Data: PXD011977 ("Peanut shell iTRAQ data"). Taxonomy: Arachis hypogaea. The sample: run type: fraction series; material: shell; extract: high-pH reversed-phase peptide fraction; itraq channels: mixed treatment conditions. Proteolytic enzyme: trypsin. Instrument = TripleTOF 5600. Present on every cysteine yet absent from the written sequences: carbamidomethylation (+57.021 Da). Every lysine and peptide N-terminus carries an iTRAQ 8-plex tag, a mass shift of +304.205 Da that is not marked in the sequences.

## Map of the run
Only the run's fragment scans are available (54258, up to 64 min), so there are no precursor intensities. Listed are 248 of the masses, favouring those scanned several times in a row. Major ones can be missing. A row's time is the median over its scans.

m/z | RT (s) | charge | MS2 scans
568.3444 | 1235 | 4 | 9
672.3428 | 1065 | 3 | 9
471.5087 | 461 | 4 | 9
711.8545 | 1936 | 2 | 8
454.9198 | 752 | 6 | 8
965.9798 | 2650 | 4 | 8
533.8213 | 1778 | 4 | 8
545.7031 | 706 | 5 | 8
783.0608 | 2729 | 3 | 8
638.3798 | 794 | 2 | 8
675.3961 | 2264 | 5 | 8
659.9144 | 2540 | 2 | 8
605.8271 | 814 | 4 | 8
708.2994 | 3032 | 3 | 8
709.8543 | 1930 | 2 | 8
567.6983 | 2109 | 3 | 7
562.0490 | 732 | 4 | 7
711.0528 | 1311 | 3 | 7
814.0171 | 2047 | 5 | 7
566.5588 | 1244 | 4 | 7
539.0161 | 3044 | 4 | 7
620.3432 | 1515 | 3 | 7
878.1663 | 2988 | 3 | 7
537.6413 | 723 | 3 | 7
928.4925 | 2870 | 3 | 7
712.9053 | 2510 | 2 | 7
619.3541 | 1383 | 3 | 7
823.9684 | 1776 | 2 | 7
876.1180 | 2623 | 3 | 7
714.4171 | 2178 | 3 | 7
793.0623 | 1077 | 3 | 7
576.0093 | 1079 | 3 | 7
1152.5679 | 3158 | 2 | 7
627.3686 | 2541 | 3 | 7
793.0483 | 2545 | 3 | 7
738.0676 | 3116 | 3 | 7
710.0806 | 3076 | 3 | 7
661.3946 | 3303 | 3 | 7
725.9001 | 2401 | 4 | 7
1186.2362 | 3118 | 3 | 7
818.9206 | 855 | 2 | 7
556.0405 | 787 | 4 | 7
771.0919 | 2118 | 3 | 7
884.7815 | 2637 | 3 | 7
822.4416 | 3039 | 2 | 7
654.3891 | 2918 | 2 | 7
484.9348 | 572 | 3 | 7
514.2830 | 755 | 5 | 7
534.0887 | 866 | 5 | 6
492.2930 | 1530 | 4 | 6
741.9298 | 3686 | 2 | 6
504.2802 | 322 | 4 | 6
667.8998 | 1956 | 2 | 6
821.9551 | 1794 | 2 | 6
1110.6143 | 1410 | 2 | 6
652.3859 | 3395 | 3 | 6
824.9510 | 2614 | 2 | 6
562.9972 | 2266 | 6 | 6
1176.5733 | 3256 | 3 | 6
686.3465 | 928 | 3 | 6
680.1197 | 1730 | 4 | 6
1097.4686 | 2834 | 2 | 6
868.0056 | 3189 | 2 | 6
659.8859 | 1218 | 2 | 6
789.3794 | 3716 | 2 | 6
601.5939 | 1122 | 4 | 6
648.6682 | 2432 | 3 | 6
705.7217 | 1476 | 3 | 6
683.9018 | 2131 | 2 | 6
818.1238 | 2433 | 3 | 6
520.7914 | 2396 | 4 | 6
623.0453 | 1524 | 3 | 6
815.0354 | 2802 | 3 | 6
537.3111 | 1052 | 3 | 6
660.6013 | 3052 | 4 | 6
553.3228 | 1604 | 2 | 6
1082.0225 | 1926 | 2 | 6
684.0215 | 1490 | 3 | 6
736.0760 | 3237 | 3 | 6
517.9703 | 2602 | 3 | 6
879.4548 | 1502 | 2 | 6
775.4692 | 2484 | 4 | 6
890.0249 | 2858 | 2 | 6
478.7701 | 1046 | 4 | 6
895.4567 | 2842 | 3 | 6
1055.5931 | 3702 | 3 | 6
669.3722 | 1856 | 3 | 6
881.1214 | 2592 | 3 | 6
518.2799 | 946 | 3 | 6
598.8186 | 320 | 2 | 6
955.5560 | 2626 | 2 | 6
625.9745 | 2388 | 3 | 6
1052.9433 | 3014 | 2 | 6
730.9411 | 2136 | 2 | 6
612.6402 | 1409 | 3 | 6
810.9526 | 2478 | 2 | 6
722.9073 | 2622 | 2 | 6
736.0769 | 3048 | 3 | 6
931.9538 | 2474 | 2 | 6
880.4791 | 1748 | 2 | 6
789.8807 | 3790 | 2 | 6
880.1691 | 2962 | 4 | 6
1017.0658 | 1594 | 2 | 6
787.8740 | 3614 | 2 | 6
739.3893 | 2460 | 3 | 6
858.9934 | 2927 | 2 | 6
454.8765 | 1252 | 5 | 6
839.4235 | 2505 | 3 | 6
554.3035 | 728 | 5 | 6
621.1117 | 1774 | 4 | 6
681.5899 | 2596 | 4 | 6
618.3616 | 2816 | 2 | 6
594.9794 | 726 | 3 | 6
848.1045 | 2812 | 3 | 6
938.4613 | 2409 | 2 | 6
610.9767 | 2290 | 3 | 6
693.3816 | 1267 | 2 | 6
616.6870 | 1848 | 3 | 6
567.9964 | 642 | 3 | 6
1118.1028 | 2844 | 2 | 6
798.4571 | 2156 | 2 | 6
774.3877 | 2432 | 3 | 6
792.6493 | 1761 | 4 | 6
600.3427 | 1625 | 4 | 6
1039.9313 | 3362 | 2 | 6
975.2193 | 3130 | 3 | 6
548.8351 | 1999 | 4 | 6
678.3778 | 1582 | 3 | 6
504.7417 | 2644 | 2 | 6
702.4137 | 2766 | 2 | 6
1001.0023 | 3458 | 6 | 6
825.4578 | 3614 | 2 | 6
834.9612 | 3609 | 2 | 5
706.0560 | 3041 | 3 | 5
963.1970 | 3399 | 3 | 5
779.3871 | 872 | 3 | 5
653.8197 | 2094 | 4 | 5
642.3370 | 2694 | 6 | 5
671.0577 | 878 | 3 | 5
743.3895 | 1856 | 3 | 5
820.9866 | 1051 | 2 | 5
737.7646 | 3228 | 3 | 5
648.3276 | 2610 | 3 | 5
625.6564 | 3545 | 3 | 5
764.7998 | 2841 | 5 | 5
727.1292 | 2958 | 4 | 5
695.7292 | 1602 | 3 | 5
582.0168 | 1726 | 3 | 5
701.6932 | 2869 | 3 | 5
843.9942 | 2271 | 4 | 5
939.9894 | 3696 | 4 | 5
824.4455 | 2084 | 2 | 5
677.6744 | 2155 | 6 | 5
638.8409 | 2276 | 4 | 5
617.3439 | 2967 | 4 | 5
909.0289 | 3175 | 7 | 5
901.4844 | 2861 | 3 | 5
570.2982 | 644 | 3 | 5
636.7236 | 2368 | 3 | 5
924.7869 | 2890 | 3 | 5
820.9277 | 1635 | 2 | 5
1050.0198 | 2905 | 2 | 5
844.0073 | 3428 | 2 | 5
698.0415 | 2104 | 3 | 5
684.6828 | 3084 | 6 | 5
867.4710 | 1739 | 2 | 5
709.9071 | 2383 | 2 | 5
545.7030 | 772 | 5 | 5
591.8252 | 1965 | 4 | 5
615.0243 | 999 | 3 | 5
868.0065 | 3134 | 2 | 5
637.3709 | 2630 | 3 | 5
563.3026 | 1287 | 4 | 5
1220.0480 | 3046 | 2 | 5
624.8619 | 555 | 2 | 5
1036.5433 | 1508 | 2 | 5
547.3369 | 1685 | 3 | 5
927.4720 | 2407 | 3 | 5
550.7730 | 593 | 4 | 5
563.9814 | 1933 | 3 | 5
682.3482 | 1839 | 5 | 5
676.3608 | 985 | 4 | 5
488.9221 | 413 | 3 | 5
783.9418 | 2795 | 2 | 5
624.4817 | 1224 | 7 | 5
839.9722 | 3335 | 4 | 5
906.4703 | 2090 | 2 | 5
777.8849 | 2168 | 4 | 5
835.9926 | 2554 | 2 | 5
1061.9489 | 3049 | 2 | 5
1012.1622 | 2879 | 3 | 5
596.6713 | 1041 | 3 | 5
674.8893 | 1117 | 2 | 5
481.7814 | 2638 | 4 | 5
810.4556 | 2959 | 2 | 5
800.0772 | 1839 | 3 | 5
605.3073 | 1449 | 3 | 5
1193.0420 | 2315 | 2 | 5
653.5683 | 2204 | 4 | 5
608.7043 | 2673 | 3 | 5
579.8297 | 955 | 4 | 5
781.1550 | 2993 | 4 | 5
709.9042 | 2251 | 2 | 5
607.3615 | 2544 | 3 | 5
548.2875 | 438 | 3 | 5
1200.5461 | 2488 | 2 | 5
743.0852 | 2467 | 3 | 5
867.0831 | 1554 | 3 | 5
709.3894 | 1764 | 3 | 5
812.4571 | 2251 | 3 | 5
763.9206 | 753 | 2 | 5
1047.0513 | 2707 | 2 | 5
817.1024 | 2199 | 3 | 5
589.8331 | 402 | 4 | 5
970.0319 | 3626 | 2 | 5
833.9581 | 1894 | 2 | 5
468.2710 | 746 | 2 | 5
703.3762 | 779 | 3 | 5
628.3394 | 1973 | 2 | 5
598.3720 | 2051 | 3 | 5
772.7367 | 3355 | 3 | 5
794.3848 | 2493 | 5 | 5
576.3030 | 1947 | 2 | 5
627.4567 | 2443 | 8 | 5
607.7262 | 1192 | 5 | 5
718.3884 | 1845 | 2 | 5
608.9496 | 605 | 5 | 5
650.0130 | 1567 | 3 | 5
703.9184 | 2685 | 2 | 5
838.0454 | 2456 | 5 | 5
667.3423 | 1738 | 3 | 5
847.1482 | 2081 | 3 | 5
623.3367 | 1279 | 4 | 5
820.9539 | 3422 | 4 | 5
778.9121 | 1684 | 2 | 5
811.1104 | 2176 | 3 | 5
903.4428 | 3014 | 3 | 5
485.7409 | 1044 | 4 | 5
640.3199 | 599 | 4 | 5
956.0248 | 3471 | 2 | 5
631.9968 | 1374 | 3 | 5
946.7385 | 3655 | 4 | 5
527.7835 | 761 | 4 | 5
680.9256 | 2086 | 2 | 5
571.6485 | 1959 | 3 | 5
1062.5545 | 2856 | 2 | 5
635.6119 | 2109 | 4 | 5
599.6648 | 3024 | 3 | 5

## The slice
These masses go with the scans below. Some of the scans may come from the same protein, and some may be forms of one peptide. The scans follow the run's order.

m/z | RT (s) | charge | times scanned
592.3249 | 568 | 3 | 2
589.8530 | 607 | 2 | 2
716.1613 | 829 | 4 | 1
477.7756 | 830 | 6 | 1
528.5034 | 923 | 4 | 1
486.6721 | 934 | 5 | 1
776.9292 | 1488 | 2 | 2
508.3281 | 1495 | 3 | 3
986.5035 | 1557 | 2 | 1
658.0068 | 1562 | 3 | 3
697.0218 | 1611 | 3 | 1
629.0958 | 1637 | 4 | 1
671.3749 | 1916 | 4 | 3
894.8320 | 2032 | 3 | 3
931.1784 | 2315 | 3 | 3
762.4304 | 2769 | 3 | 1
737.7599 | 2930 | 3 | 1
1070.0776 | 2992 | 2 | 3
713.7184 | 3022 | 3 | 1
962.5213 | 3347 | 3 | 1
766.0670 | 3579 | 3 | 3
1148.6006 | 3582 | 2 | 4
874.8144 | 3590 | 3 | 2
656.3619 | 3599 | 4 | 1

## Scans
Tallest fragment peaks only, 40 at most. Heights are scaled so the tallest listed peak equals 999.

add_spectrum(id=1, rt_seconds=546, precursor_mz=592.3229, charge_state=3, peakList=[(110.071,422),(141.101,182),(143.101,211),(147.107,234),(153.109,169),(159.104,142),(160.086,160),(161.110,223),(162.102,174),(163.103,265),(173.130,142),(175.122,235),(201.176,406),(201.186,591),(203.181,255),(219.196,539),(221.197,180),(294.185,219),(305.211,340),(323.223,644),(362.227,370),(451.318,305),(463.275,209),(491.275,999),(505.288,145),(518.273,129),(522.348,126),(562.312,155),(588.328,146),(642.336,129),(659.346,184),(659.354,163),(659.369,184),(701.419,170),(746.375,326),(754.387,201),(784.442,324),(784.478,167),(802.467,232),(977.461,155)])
Hits: {"GEPLTVQSPGTQTR": "99%"}
Annotated peaks:
ion	m/z
y1	175.12
intact tag	305.21
b1	362.23
a2	463.28
b2	491.28
b3	588.33
y6	659.35
b4	701.42
y7	746.38
b5-H2O	784.44
b5	802.47

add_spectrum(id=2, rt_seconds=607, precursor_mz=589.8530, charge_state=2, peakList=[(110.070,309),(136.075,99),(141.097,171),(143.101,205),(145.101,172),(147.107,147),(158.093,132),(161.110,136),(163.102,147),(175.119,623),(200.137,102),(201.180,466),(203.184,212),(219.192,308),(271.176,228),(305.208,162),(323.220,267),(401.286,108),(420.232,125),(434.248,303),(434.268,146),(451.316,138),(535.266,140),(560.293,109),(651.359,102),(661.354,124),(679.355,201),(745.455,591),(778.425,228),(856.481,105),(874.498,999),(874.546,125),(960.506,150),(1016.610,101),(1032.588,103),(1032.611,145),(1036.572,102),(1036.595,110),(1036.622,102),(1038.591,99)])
Hits: {"EGSTVILR": "99%"}
Annotated peaks:
ion	m/z
y1-NH3	158.09
y1	175.12
y2-NH3	271.18
y3	401.29
b3-H2O	560.29
a4	651.36
b4	679.36
y7	745.46
b5	778.43

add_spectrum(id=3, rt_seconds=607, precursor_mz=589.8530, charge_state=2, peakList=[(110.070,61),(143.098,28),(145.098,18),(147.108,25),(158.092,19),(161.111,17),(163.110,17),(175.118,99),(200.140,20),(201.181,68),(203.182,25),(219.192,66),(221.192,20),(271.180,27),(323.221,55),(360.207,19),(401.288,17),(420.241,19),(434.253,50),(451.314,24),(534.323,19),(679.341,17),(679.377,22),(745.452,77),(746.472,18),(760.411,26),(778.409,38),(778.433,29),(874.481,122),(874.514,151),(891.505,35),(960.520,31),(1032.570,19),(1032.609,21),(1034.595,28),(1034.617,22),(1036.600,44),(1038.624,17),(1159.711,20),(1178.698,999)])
The same precursor as scan 2 and at about the same time. Recurring here: scan 2's y1, y3 and y7.
Hits: {"EGSTVILR": "95%"}
Annotated peaks:
ion	m/z
y1-NH3	158.09
y1	175.12
y3	401.29
b1	434.25
y7	745.45
b5-H2O	760.41
b6	891.51
parent	1178.70

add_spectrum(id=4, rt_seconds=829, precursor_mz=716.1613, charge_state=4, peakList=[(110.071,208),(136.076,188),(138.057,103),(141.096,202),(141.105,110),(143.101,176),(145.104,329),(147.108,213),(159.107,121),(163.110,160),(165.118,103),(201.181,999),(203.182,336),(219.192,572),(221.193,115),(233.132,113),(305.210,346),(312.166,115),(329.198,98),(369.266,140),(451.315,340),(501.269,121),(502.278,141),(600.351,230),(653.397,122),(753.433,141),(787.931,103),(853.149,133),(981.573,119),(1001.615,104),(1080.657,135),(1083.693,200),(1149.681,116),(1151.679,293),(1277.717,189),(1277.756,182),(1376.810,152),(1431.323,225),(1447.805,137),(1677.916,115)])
Hits: {"KYTFEVESADAEKK": "99%"}
Annotated peaks:
ion	m/z
immonium Y	136.08
intact tag	305.21
b1(2+)	369.27
y1	451.32
b7(2+)	753.43
b8-H2O(2+)	787.93
b3	1001.62
y4	1083.69
b5	1277.72
b6	1376.81

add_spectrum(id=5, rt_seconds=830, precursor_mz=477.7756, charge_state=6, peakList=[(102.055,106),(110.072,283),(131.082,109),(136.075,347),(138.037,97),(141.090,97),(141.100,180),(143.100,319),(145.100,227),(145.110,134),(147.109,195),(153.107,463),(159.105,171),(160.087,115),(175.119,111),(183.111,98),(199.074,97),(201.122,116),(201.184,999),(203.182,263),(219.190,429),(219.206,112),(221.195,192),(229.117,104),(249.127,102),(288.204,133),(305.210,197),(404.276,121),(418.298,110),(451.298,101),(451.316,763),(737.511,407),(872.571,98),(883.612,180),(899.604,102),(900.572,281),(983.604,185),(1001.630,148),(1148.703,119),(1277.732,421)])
The same neutral mass as scan 4, at another charge and at about the same time. Recurring here: scan 4's b3, b5 and y1.
Hits: {"KYTFEVESADAEKK": "99%"}
Annotated peaks:
ion	m/z
immonium E	102.06
immonium Y	136.08
intact tag	305.21
y1	451.32
b1	737.51
a2	872.57
y2	883.61
b2	900.57
b3-H2O	983.60
b3	1001.63
b4	1148.70
b5	1277.73

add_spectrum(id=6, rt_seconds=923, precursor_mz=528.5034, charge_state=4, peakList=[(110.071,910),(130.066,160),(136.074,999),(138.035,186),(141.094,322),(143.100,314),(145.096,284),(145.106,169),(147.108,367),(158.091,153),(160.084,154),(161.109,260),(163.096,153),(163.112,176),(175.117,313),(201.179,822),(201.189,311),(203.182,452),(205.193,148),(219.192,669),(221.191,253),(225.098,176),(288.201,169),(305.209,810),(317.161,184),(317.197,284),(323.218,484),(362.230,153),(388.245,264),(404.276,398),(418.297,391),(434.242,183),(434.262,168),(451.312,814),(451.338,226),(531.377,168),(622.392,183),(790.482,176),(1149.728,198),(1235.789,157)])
Hits: no reliable match

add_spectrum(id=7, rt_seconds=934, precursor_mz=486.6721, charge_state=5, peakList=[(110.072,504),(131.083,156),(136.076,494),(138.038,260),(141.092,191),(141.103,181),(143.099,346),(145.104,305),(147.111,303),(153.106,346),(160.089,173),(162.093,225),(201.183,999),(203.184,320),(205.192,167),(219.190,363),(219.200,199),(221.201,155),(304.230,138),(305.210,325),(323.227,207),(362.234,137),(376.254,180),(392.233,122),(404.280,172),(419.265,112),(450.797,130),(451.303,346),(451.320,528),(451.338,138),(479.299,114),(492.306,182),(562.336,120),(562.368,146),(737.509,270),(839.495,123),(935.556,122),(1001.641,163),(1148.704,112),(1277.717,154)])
Against scan 5, the neutral mass is about 432.29 Da lighter. Shared peaks include scan 5's b1, b3, b4, b5 and y1.
Hits: {"KYTFEVESADAEK": "99%"}
Annotated peaks:
ion	m/z
immonium Y	136.08
b2(2+)	450.80
y1	451.32
b3-H2O(2+)	492.31
b1	737.51
b3	1001.64
b4	1148.70
b5	1277.72

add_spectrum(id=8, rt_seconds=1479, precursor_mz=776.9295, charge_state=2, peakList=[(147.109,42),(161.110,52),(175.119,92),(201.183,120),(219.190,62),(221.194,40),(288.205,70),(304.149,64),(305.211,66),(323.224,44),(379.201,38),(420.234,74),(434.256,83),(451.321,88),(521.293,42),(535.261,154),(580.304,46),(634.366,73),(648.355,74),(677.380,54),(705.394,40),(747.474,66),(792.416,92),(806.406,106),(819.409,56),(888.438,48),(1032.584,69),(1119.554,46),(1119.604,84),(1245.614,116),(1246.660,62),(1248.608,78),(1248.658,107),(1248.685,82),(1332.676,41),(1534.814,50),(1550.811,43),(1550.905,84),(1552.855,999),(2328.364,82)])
Hits: {"ESIIPEYELR": "99%"}
Annotated peaks:
ion	m/z
y1	175.12
y2	288.21
intact tag	305.21
b1	434.26
b2	521.29
y4	580.30
b3	634.37
y6	806.41
y8	1032.58
y9	1119.60
parent	1552.86

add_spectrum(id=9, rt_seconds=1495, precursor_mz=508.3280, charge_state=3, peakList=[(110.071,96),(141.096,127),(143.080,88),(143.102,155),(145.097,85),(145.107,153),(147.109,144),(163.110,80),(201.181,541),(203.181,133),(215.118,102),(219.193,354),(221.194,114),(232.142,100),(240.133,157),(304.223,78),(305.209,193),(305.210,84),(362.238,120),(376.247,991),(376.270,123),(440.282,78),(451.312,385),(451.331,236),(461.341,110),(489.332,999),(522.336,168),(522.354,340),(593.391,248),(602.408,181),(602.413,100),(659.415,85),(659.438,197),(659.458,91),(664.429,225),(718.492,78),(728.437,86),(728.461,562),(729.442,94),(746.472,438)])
Hits: {"AILGSLAAAK": "99%"}
Annotated peaks:
ion	m/z
internal AA	143.08
intact tag	305.21
b1	376.25
y1	451.31
a2	461.34
b2	489.33
y2	522.35
y3	593.39
b3	602.41
b4	659.44
y4	664.43
b5-H2O	728.46
b5	746.47

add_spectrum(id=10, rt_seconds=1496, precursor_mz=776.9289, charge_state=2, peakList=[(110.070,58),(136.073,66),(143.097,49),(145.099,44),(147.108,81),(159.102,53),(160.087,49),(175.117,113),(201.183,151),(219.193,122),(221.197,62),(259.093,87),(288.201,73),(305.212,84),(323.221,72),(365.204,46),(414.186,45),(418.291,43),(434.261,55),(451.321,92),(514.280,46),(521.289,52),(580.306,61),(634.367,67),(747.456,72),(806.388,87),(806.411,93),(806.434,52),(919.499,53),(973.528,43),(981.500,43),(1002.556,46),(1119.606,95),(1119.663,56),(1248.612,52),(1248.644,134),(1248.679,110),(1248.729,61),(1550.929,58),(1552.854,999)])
The same precursor as scan 8 and at about the same time. Shared peaks include scan 8's b1, b2, b3, y1, y2, y4, y6 and y9.
Hits: {"ESIIPEYELR": "99%"}
Annotated peaks:
ion	m/z
immonium Y	136.07
y1	175.12
y2	288.20
intact tag	305.21
b1	434.26
b2	521.29
y4	580.31
b3	634.37
b4	747.46
y6	806.41
y7	919.50
y9	1119.61
parent	1552.85

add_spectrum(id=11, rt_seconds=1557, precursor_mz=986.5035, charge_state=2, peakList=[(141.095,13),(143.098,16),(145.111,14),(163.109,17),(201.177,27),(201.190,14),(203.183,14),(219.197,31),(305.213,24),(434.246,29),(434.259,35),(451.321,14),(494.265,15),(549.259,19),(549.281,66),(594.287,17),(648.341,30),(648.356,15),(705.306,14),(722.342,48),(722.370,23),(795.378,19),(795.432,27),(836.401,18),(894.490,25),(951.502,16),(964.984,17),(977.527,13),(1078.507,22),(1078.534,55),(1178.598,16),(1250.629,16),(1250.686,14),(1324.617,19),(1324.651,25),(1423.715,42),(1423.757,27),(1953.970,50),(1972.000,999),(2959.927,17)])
Hits: {"EDVFVGAIDQGTSSSR": "99%"}
Annotated peaks:
ion	m/z
intact tag	305.21
b1	434.26
b2	549.28
y6	594.29
b3	648.36
y7-NH3	705.31
y7	722.34
b4	795.43
b5	894.49
b6	951.50
y11	1078.51
y13	1324.65
y14	1423.72
parent	1972.00

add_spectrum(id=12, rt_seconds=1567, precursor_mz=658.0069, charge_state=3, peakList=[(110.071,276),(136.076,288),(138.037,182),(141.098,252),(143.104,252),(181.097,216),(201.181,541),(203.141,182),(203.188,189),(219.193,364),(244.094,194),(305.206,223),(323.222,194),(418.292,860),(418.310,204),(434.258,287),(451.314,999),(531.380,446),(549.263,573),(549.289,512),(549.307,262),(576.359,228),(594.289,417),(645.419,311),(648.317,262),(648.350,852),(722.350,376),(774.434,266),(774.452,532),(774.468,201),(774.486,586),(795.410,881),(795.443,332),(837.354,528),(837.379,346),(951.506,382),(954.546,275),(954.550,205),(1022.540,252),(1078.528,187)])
The same neutral mass as scan 11, in a different charge state and at about the same time. Shared peaks include that scan's b1, b2, b3, b6, y6, y7 and y11.
Hits: {"EDVFVGAIDQGTSSSR": "90%"}
Annotated peaks:
ion	m/z
b1	434.26
b2	549.29
y6	594.29
b3	648.35
y7	722.35
b4	795.41
y8	837.38
b6	951.51
b7	1022.54
y11	1078.53

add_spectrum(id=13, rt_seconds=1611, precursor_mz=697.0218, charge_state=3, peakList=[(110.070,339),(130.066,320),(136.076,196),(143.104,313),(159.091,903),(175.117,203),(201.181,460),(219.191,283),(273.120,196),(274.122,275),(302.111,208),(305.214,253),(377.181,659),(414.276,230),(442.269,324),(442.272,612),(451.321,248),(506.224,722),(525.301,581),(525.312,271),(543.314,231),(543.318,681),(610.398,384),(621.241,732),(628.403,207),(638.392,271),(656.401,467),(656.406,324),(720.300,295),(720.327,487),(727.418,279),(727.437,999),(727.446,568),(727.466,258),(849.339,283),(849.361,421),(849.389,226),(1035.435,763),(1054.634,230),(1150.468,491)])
Hits: {"HTLAIVDWEVDESRD": "99%"}
Annotated peaks:
ion	m/z
immonium H	110.07
immonium W	159.09
y2-NH3	273.12
intact tag	305.21
y3	377.18
a1	414.28
b1	442.27
y4	506.22
b2-H2O	525.31
b2	543.32
y5	621.24
a3	628.40
b3-H2O	638.39
b3	656.40
y6	720.33
b4	727.44
y7	849.36
y8	1035.44
b7	1054.63
y9	1150.47

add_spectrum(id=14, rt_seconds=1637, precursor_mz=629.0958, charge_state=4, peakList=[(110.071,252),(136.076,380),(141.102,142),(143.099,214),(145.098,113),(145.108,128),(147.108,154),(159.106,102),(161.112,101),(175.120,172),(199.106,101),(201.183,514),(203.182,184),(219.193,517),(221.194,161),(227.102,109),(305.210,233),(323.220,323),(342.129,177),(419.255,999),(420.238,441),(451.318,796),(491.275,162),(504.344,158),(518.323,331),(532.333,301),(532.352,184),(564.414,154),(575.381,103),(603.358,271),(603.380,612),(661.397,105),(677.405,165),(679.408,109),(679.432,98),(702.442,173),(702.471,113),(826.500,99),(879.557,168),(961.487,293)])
Hits: {"NLAVPEDSSLLYETPEK": "90%"}
Annotated peaks:
ion	m/z
immonium Y	136.08
intact tag	305.21
internal PED	342.13
b1	419.26
y1	451.32
a2	504.34
b2	532.33
a3	575.38
b3	603.38
y3	677.41
b4	702.44

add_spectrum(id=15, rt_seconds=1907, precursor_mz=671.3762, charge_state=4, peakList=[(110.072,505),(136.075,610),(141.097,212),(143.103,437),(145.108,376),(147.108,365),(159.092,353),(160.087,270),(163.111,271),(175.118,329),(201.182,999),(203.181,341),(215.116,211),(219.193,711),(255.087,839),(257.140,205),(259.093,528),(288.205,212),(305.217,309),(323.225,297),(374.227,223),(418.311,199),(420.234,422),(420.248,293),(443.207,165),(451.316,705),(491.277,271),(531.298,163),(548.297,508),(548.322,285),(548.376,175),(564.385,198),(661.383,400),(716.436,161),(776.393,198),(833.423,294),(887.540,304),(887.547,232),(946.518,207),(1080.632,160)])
Hits: {"DAGIN[Deamidated]GIQDVEALPPPPEIK": "90%"}
Annotated peaks:
ion	m/z
b1	420.23
y1	451.32
b2	491.28
b3	548.30
b4	661.38
b6	833.42
y5	887.55
b7	946.52

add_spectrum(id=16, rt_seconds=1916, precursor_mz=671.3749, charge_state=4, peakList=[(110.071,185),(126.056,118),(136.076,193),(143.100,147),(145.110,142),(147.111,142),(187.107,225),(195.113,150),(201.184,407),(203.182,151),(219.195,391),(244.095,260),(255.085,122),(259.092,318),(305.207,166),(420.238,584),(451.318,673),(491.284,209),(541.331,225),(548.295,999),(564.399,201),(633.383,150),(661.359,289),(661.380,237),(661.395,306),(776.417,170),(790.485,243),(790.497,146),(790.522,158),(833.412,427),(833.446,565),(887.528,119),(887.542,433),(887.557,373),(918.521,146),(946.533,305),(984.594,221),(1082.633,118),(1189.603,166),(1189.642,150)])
The same precursor as scan 15 and at about the same time. Shared peaks include scan 15's b1, b2, b3, b4, b7, y1 and y5.
Hits: {"DAGIN[Deamidated]GIQDVEALPPPPEIK": "95%"}
Annotated peaks:
ion	m/z
internal PP	195.11
internal QD	244.10
b1	420.24
y1	451.32
b2	491.28
y7(2+)	541.33
b3	548.30
y2	564.40
y9(2+)	633.38
b4	661.38
b5	776.42
y4	790.50
b6	833.45
y5	887.56
a7	918.52
b7	946.53
y6	984.59
b9	1189.60

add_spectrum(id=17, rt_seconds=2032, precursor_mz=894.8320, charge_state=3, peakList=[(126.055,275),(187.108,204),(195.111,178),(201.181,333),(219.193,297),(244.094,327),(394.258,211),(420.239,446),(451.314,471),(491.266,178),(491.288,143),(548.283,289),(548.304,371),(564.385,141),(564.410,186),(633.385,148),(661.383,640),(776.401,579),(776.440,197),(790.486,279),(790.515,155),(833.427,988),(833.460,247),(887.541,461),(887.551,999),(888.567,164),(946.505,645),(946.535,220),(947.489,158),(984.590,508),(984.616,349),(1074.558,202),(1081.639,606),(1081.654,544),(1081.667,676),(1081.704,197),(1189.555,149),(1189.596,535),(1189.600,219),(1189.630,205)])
Same neutral mass as scan 15, in a different charge state, but 2 min later. Recurring here: that scan's b1, b3, b4, b6, b7, y1 and y5.
Hits: {"DAGIN[Deamidated]GIQDVEALPPPPEIK": "99%"}
Annotated peaks:
ion	m/z
internal PP	195.11
internal QD	244.09
b1	420.24
y1	451.31
b3	548.30
y2	564.41
y9(2+)	633.39
b4	661.38
b5	776.40
y4	790.49
b6	833.43
y5	887.55
b7	946.51
y6	984.62
b8	1074.56
y7	1081.65
b9	1189.60

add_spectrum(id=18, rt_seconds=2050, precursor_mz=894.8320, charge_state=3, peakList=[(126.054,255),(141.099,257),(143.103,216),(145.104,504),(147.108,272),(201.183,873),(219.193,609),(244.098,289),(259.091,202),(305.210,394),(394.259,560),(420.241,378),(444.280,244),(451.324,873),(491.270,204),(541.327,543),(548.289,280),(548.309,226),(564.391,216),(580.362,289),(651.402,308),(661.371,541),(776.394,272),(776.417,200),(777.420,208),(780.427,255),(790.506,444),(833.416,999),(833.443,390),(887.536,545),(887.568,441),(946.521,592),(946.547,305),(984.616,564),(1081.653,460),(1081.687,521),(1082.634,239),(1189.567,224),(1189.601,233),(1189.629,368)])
The same precursor as scan 17 and at about the same time. Shared peaks include scan 17's b5, b6, b7, b9, y1, y5, y6 and y7.
Hits: {"DAGIN[Deamidated]GIQDVEALPPPPEIK": "98%"}
Annotated peaks:
ion	m/z
intact tag	305.21
b1	420.24
y5(2+)	444.28
y1	451.32
b2	491.27
y7(2+)	541.33
b3	548.29
y2	564.39
b4	661.37
b5	776.42
y4	790.51
b6	833.44
y5	887.54
b7	946.52
y6	984.62
y7	1081.65
b9	1189.60

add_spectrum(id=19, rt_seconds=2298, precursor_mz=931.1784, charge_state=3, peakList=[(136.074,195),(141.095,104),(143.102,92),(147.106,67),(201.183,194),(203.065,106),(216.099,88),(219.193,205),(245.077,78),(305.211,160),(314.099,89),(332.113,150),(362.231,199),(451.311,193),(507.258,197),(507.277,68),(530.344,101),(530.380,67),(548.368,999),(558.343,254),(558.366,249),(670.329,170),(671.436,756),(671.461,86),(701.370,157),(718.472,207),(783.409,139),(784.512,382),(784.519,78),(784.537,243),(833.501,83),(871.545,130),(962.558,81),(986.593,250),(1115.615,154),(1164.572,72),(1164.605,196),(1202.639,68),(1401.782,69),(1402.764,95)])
Hits: {"GPVLLSDESQALLN[Deamidated]SEN[Deamidated]GLPK": "90%"}
Annotated peaks:
ion	m/z
internal SD	203.07
internal DE	245.08
intact tag	305.21
b1	362.23
y1	451.31
y2	548.37
b3	558.37
b4	671.44
y4	718.47
b5	784.52
y5	833.50
b6	871.55
y6	962.56
b7	986.59
b8	1115.62
y8	1164.61
b9	1202.64

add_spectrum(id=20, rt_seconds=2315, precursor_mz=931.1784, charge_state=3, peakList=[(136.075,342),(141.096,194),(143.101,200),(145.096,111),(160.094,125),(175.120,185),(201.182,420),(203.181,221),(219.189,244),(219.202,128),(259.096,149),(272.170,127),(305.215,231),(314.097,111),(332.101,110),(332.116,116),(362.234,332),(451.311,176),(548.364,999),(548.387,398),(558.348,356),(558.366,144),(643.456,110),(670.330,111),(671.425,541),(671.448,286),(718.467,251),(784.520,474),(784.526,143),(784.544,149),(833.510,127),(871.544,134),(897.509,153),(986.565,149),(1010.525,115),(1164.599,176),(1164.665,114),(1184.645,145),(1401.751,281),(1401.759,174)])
Same precursor as scan 19 and at about the same time. Shared peaks include that scan's b4, b5, b6, y1, y2, y4, y5 and y8.
Hits: {"GPVLLSDESQALLN[Deamidated]SEN[Deamidated]GLPK": "90%"}
Annotated peaks:
ion	m/z
b1	362.23
y1	451.31
y2	548.36
b3	558.35
b4	671.45
y4	718.47
b5	784.53
y5	833.51
b6	871.54
b7	986.57
y8	1164.60
b9-H2O	1184.65
b11	1401.75

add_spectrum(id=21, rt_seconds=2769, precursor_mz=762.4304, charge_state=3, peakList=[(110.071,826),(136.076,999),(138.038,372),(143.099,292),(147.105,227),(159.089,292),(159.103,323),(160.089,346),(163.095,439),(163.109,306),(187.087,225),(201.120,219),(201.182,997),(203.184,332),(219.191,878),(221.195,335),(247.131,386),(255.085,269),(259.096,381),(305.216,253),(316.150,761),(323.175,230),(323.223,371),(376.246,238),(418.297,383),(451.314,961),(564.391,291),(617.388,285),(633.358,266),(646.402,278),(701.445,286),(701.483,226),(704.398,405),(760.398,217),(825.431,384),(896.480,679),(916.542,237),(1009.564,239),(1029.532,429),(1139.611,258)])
Hits: {"YAGTGAAIEYAVLHLK": "90%"}
Annotated peaks:
ion	m/z
immonium H	110.07
immonium Y	136.08
y1	451.31
y2	564.39
y3	701.45
b6	825.43
b7	896.48
b8	1009.56

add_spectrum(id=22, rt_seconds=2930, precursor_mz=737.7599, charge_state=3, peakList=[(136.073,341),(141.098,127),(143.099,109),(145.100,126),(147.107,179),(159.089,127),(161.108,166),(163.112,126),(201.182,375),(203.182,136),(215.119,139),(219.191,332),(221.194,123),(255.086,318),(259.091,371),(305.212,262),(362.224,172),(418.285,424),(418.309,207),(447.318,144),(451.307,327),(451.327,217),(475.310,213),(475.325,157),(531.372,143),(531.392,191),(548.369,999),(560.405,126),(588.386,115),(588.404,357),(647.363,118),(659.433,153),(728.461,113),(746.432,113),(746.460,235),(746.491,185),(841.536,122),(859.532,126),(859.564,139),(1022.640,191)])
Hits: {"LLQSIYVGLQEDPK": "90%"}
Annotated peaks:
ion	m/z
immonium Y	136.07
intact tag	305.21
y1	451.33
b2	531.37
y2	548.37
b3	659.43
b4-H2O	728.46
b4	746.46
b5-H2O	841.54
b5	859.56

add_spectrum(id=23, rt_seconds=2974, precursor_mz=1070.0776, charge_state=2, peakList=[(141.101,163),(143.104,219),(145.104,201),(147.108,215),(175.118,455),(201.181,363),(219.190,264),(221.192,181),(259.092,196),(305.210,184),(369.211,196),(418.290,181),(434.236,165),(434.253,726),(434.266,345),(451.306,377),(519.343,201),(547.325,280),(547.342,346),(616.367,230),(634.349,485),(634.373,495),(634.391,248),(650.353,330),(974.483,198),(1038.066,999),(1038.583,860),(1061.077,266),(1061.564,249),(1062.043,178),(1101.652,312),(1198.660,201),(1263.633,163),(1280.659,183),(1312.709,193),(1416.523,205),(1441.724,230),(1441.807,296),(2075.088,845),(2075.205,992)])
Hits: {"ELSPQDAAM[Oxidation]LIQISFR": "90%"}
Annotated peaks:
ion	m/z
y1	175.12
intact tag	305.21
b1	434.25
a2	519.34
b2	547.34
b3-H2O	616.37
b3	634.37
y5	650.35
parent-CH4SO(2+)	1038.07
parent-H2O(2+)	1061.08
parent-NH3(2+)	1061.56
b9	1263.63
y11	1280.66

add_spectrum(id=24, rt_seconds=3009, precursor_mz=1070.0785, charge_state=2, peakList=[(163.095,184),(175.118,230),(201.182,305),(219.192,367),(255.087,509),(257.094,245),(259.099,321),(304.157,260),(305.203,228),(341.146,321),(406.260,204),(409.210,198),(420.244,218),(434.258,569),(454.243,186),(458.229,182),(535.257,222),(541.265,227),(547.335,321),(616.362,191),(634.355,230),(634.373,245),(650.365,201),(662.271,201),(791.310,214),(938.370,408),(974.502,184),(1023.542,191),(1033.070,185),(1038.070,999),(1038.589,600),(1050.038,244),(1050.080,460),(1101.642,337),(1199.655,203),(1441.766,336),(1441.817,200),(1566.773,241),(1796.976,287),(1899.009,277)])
Same precursor as scan 23. Shared peaks include scan 23's b1, b2, b3, y1 and y5.
Hits: {"ELSPQDAAM[Oxidation]LIQISFR": "90%"}
Annotated peaks:
ion	m/z
y1	175.12
a1	406.26
b1	434.26
b2	547.34
b3-H2O	616.36
b3	634.37
y5	650.37
b6	974.50
parent-CH4SO(2+)	1038.07
y10-CH4SO	1101.64

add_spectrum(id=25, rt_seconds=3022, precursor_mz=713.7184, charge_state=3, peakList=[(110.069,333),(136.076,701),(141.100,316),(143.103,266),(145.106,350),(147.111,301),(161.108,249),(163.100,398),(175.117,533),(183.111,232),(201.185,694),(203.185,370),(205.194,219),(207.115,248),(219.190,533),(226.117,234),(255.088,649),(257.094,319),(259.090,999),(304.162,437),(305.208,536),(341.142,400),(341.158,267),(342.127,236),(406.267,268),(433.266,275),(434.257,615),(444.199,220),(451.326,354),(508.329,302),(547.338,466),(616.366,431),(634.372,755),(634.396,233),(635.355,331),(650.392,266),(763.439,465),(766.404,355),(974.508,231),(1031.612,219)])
The same neutral mass as scan 23, at another charge. Shared peaks include scan 23's b1, b2, b3 and y1.
Hits: {"ELSPQDAAM[Oxidation]LIQISFR": "90%"}
Annotated peaks:
ion	m/z
y1	175.12
internal PQD	341.14
a1	406.27
b1	434.26
b2	547.34
b3-H2O	616.37
b3	634.37
y6	763.44
b6	974.51

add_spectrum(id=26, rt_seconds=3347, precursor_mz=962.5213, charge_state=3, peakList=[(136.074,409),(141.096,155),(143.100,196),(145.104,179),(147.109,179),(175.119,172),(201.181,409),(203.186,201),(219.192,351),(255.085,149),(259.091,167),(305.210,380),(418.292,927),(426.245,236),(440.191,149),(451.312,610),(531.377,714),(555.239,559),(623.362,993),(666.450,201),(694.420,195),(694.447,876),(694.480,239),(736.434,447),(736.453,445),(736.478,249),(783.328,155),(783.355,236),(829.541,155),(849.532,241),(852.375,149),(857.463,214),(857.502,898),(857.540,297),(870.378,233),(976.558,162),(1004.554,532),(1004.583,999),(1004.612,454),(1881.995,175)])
Hits: {"LLYYFPPTSGDLDSYIIGDK": "90%"}
Annotated peaks:
ion	m/z
immonium Y	136.07
intact tag	305.21
b1	418.29
y1	451.31
b2	531.38
internal PPTSGD	555.24
y3	623.36
a3	666.45
b3	694.45
y4	736.45
y5	849.53
b4	857.50
b5	1004.58
y15	1882.00

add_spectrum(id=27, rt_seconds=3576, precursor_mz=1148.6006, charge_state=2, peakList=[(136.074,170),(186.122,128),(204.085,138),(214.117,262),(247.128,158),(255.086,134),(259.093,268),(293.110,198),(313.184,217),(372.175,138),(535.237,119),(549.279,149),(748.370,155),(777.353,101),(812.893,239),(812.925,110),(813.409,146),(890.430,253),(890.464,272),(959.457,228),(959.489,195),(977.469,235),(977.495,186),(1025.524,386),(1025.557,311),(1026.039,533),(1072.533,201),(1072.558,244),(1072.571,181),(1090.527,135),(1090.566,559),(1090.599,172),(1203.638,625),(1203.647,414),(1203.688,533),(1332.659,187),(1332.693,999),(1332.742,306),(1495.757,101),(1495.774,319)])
Hits: {"EDNNLSLIEYELVNVVE": "99%"}
Annotated peaks:
ion	m/z
immonium Y	136.07
y2	247.13
internal VNV	313.18
internal IEYE	535.24
b2	549.28
b4	777.35
b5	890.46
b6-H2O	959.49
b6	977.50
b7-H2O	1072.56
b7	1090.57
b8	1203.65
b9	1332.69
b10	1495.76

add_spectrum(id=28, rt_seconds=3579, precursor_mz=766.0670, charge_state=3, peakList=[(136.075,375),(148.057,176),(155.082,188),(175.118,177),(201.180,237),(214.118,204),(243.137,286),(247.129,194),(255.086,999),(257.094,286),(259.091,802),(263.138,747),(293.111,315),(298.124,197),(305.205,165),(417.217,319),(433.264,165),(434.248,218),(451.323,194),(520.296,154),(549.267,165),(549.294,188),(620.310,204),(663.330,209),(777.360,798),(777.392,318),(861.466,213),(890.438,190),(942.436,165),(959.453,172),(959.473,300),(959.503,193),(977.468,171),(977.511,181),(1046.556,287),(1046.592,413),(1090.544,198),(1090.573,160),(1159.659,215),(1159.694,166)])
The same neutral mass as scan 27, at another charge and at about the same time. Recurring here: scan 27's b2, b4, b7 and y2.
Hits: {"EDNNLSLIEYELVNVVE": "90%"}
Annotated peaks:
ion	m/z
immonium Y	136.08
y1	148.06
y2	247.13
b1	434.25
b2	549.27
b3	663.33
b4	777.36
b5	890.44
b6-H2O	959.47
b6	977.47
b7	1090.57

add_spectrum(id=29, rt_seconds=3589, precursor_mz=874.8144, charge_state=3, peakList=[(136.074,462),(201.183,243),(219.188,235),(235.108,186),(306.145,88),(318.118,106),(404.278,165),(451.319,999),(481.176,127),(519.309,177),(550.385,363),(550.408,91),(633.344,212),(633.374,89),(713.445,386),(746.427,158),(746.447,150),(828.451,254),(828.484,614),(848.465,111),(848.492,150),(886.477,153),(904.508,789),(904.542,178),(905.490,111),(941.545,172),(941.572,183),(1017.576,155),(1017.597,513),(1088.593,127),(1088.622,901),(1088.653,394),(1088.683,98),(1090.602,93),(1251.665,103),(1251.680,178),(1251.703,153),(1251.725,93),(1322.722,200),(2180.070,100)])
Hits: {"VDNITGIAYAMDLLDYVK": "99%"}
Annotated peaks:
ion	m/z
immonium Y	136.07
internal AY	235.11
internal AYA	306.15
b1	404.28
y1	451.32
internal YAMD	481.18
b2	519.31
y2	550.39
b3	633.34
y3	713.45
b4	746.43
y4	828.48
b6-H2O	886.48
b6	904.51
y5	941.57
b7	1017.60
b8	1088.62
b9	1251.68
b10	1322.72

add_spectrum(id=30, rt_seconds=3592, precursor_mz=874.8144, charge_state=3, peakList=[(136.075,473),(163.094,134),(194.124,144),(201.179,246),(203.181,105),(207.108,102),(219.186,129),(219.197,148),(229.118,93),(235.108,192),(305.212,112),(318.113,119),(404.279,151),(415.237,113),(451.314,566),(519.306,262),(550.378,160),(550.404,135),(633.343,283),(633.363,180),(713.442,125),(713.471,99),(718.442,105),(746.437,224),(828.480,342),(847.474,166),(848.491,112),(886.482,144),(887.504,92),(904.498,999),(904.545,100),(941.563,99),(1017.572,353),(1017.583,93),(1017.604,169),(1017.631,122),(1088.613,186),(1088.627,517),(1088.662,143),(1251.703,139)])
The same precursor as scan 29 and at about the same time. Shared peaks include that scan's b7, b8, b9, y1, y2, y3, y4 and y5.
Hits: {"VDNITGIAYAMDLLDYVK": "99%"}
Annotated peaks:
ion	m/z
immonium Y	136.08
internal DL	229.12
internal AY	235.11
intact tag	305.21
b1	404.28
y1	451.31
b2	519.31
y2	550.38
b3	633.34
y3	713.44
b4	746.44
y4	828.48
b5	847.47
b6-H2O	886.48
b6	904.50
y5	941.56
b7	1017.58
b8	1088.63
b9	1251.70

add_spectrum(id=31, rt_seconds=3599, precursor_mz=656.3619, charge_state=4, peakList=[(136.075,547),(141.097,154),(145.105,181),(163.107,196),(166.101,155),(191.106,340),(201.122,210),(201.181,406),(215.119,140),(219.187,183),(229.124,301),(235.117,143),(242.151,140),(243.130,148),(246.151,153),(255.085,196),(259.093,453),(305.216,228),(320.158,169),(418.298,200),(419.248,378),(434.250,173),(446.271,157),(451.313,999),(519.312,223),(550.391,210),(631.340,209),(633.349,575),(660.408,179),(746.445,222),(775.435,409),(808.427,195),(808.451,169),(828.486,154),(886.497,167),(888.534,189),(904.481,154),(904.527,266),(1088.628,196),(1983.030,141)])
The same neutral mass as scan 29, in a different charge state and at about the same time. The peaks in common include that scan's b2, b3, b6, b8, y1, y2 and y4.
Hits: {"VDNITGIAYAMDLLDYVK": "90%"}
Annotated peaks:
ion	m/z
immonium Y	136.08
internal GIA	242.15
intact tag	305.22
y1	451.31
b2	519.31
y2	550.39
b3	633.35
b4	746.45
y4	828.49
b6-H2O	886.50
b6	904.53
b8	1088.63

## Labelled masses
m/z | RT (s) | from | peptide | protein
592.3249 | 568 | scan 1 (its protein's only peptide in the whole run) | GEPLTVQSPGTQTR | UDP-glucuronate decarboxylase (A0A445BVJ9) (rests on one peptide)
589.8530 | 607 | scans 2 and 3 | EGSTVILR | Single-stranded DNA binding protein Ssb-like OB fold domain-containing protein (A0A445DPJ7)
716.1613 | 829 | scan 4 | KYTFEVESADAEKK | BAG domain-containing protein (A0A445A6Q1)
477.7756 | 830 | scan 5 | KYTFEVESADAEKK | BAG domain-containing protein (A0A445A6Q1)
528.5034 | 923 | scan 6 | unassigned | -
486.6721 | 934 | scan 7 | KYTFEVESADAEK | BAG domain-containing protein (A0A445A6Q1)
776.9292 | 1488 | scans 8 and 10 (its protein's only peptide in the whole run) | ESIIPEYELR | 2-carboxy-D-arabinitol-1-phosphatase (A0A445AAC4) (rests on one peptide)
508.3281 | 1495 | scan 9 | AILGSLAAAK | Carbonic anhydrase (A0A444ZV68)
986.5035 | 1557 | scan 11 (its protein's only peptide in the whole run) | EDVFVGAIDQGTSSSR | glycerol kinase (A0A444XFP2) (rests on one peptide)
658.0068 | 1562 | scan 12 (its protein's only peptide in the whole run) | EDVFVGAIDQGTSSSR | glycerol kinase (A0A444XFP2) (rests on one peptide)
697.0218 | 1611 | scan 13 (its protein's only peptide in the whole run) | HTLAIVDWEVDESRD | RCC1-like domain-containing protein (A0A444X9G0) (rests on one peptide)
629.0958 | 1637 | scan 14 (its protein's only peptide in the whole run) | NLAVPEDSSLLYETPEK | Protein NRT1/ PTR FAMILY 8.3 (A0A444ZSS3) (rests on one peptide)
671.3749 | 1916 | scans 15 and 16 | DAGIN[Deamidated]GIQDVEALPPPPEIK | Diphosphomevalonate decarboxylase (A0A6B9VGZ8)
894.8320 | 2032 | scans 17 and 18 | DAGIN[Deamidated]GIQDVEALPPPPEIK | Diphosphomevalonate decarboxylase (A0A6B9VGZ8)
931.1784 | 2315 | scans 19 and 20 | GPVLLSDESQALLN[Deamidated]SEN[Deamidated]GLPK | Diphosphomevalonate decarboxylase (A0A6B9VGZ8)
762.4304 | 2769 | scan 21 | YAGTGAAIEYAVLHLK | Carbonic anhydrase (A0A444ZV68)
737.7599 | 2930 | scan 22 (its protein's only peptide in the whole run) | LLQSIYVGLQEDPK | Protein SIEVE ELEMENT OCCLUSION B (A0A445E770) (rests on one peptide)
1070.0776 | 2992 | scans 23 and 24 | ELSPQDAAM[Oxidation]LIQISFR | BAG domain-containing protein (A0A445A6Q1)
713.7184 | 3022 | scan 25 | ELSPQDAAM[Oxidation]LIQISFR | BAG domain-containing protein (A0A445A6Q1)
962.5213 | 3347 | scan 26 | LLYYFPPTSGDLDSYIIGDK | Diphosphomevalonate decarboxylase (A0A6B9VGZ8)
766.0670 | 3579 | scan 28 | EDNNLSLIEYELVNVVE | Single-stranded DNA binding protein Ssb-like OB fold domain-containing protein (A0A445DPJ7)
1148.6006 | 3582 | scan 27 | EDNNLSLIEYELVNVVE | Single-stranded DNA binding protein Ssb-like OB fold domain-containing protein (A0A445DPJ7)
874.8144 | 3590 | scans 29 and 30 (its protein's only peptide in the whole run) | VDNITGIAYAMDLLDYVK | Uncharacterized protein (A0A444YFE5) (rests on one peptide)
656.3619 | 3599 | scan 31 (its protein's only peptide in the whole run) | VDNITGIAYAMDLLDYVK | Uncharacterized protein (A0A444YFE5) (rests on one peptide)

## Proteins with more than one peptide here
- Scans 2, 3, 27 and 28: 2 peptides of Single-stranded DNA binding protein Ssb-like OB fold domain-containing protein (Ahy_A03g011090, A0A445DPJ7). These scans cover residues 80-87 and 120-136 of its 136 residues.
- Scans 4, 5, 7, 23, 24 and 25: 3 peptides of BAG domain-containing protein (Ahy_B03g067376, A0A445A6Q1). These scans cover residues 191-204 and 286-301 of its 440 residues.
- Scans 9 and 21: 2 peptides of Carbonic anhydrase (Ahy_B03g062761, A0A444ZV68). These scans cover residues 44-53 and 146-161 of its 280 residues.
- Scans 15, 16, 17, 18, 19, 20 and 26: 3 peptides of Diphosphomevalonate decarboxylase (DS421_19g670930, A0A6B9VGZ8). These scans cover residues 334-353, 358-377 and 400-420 of its 420 residues.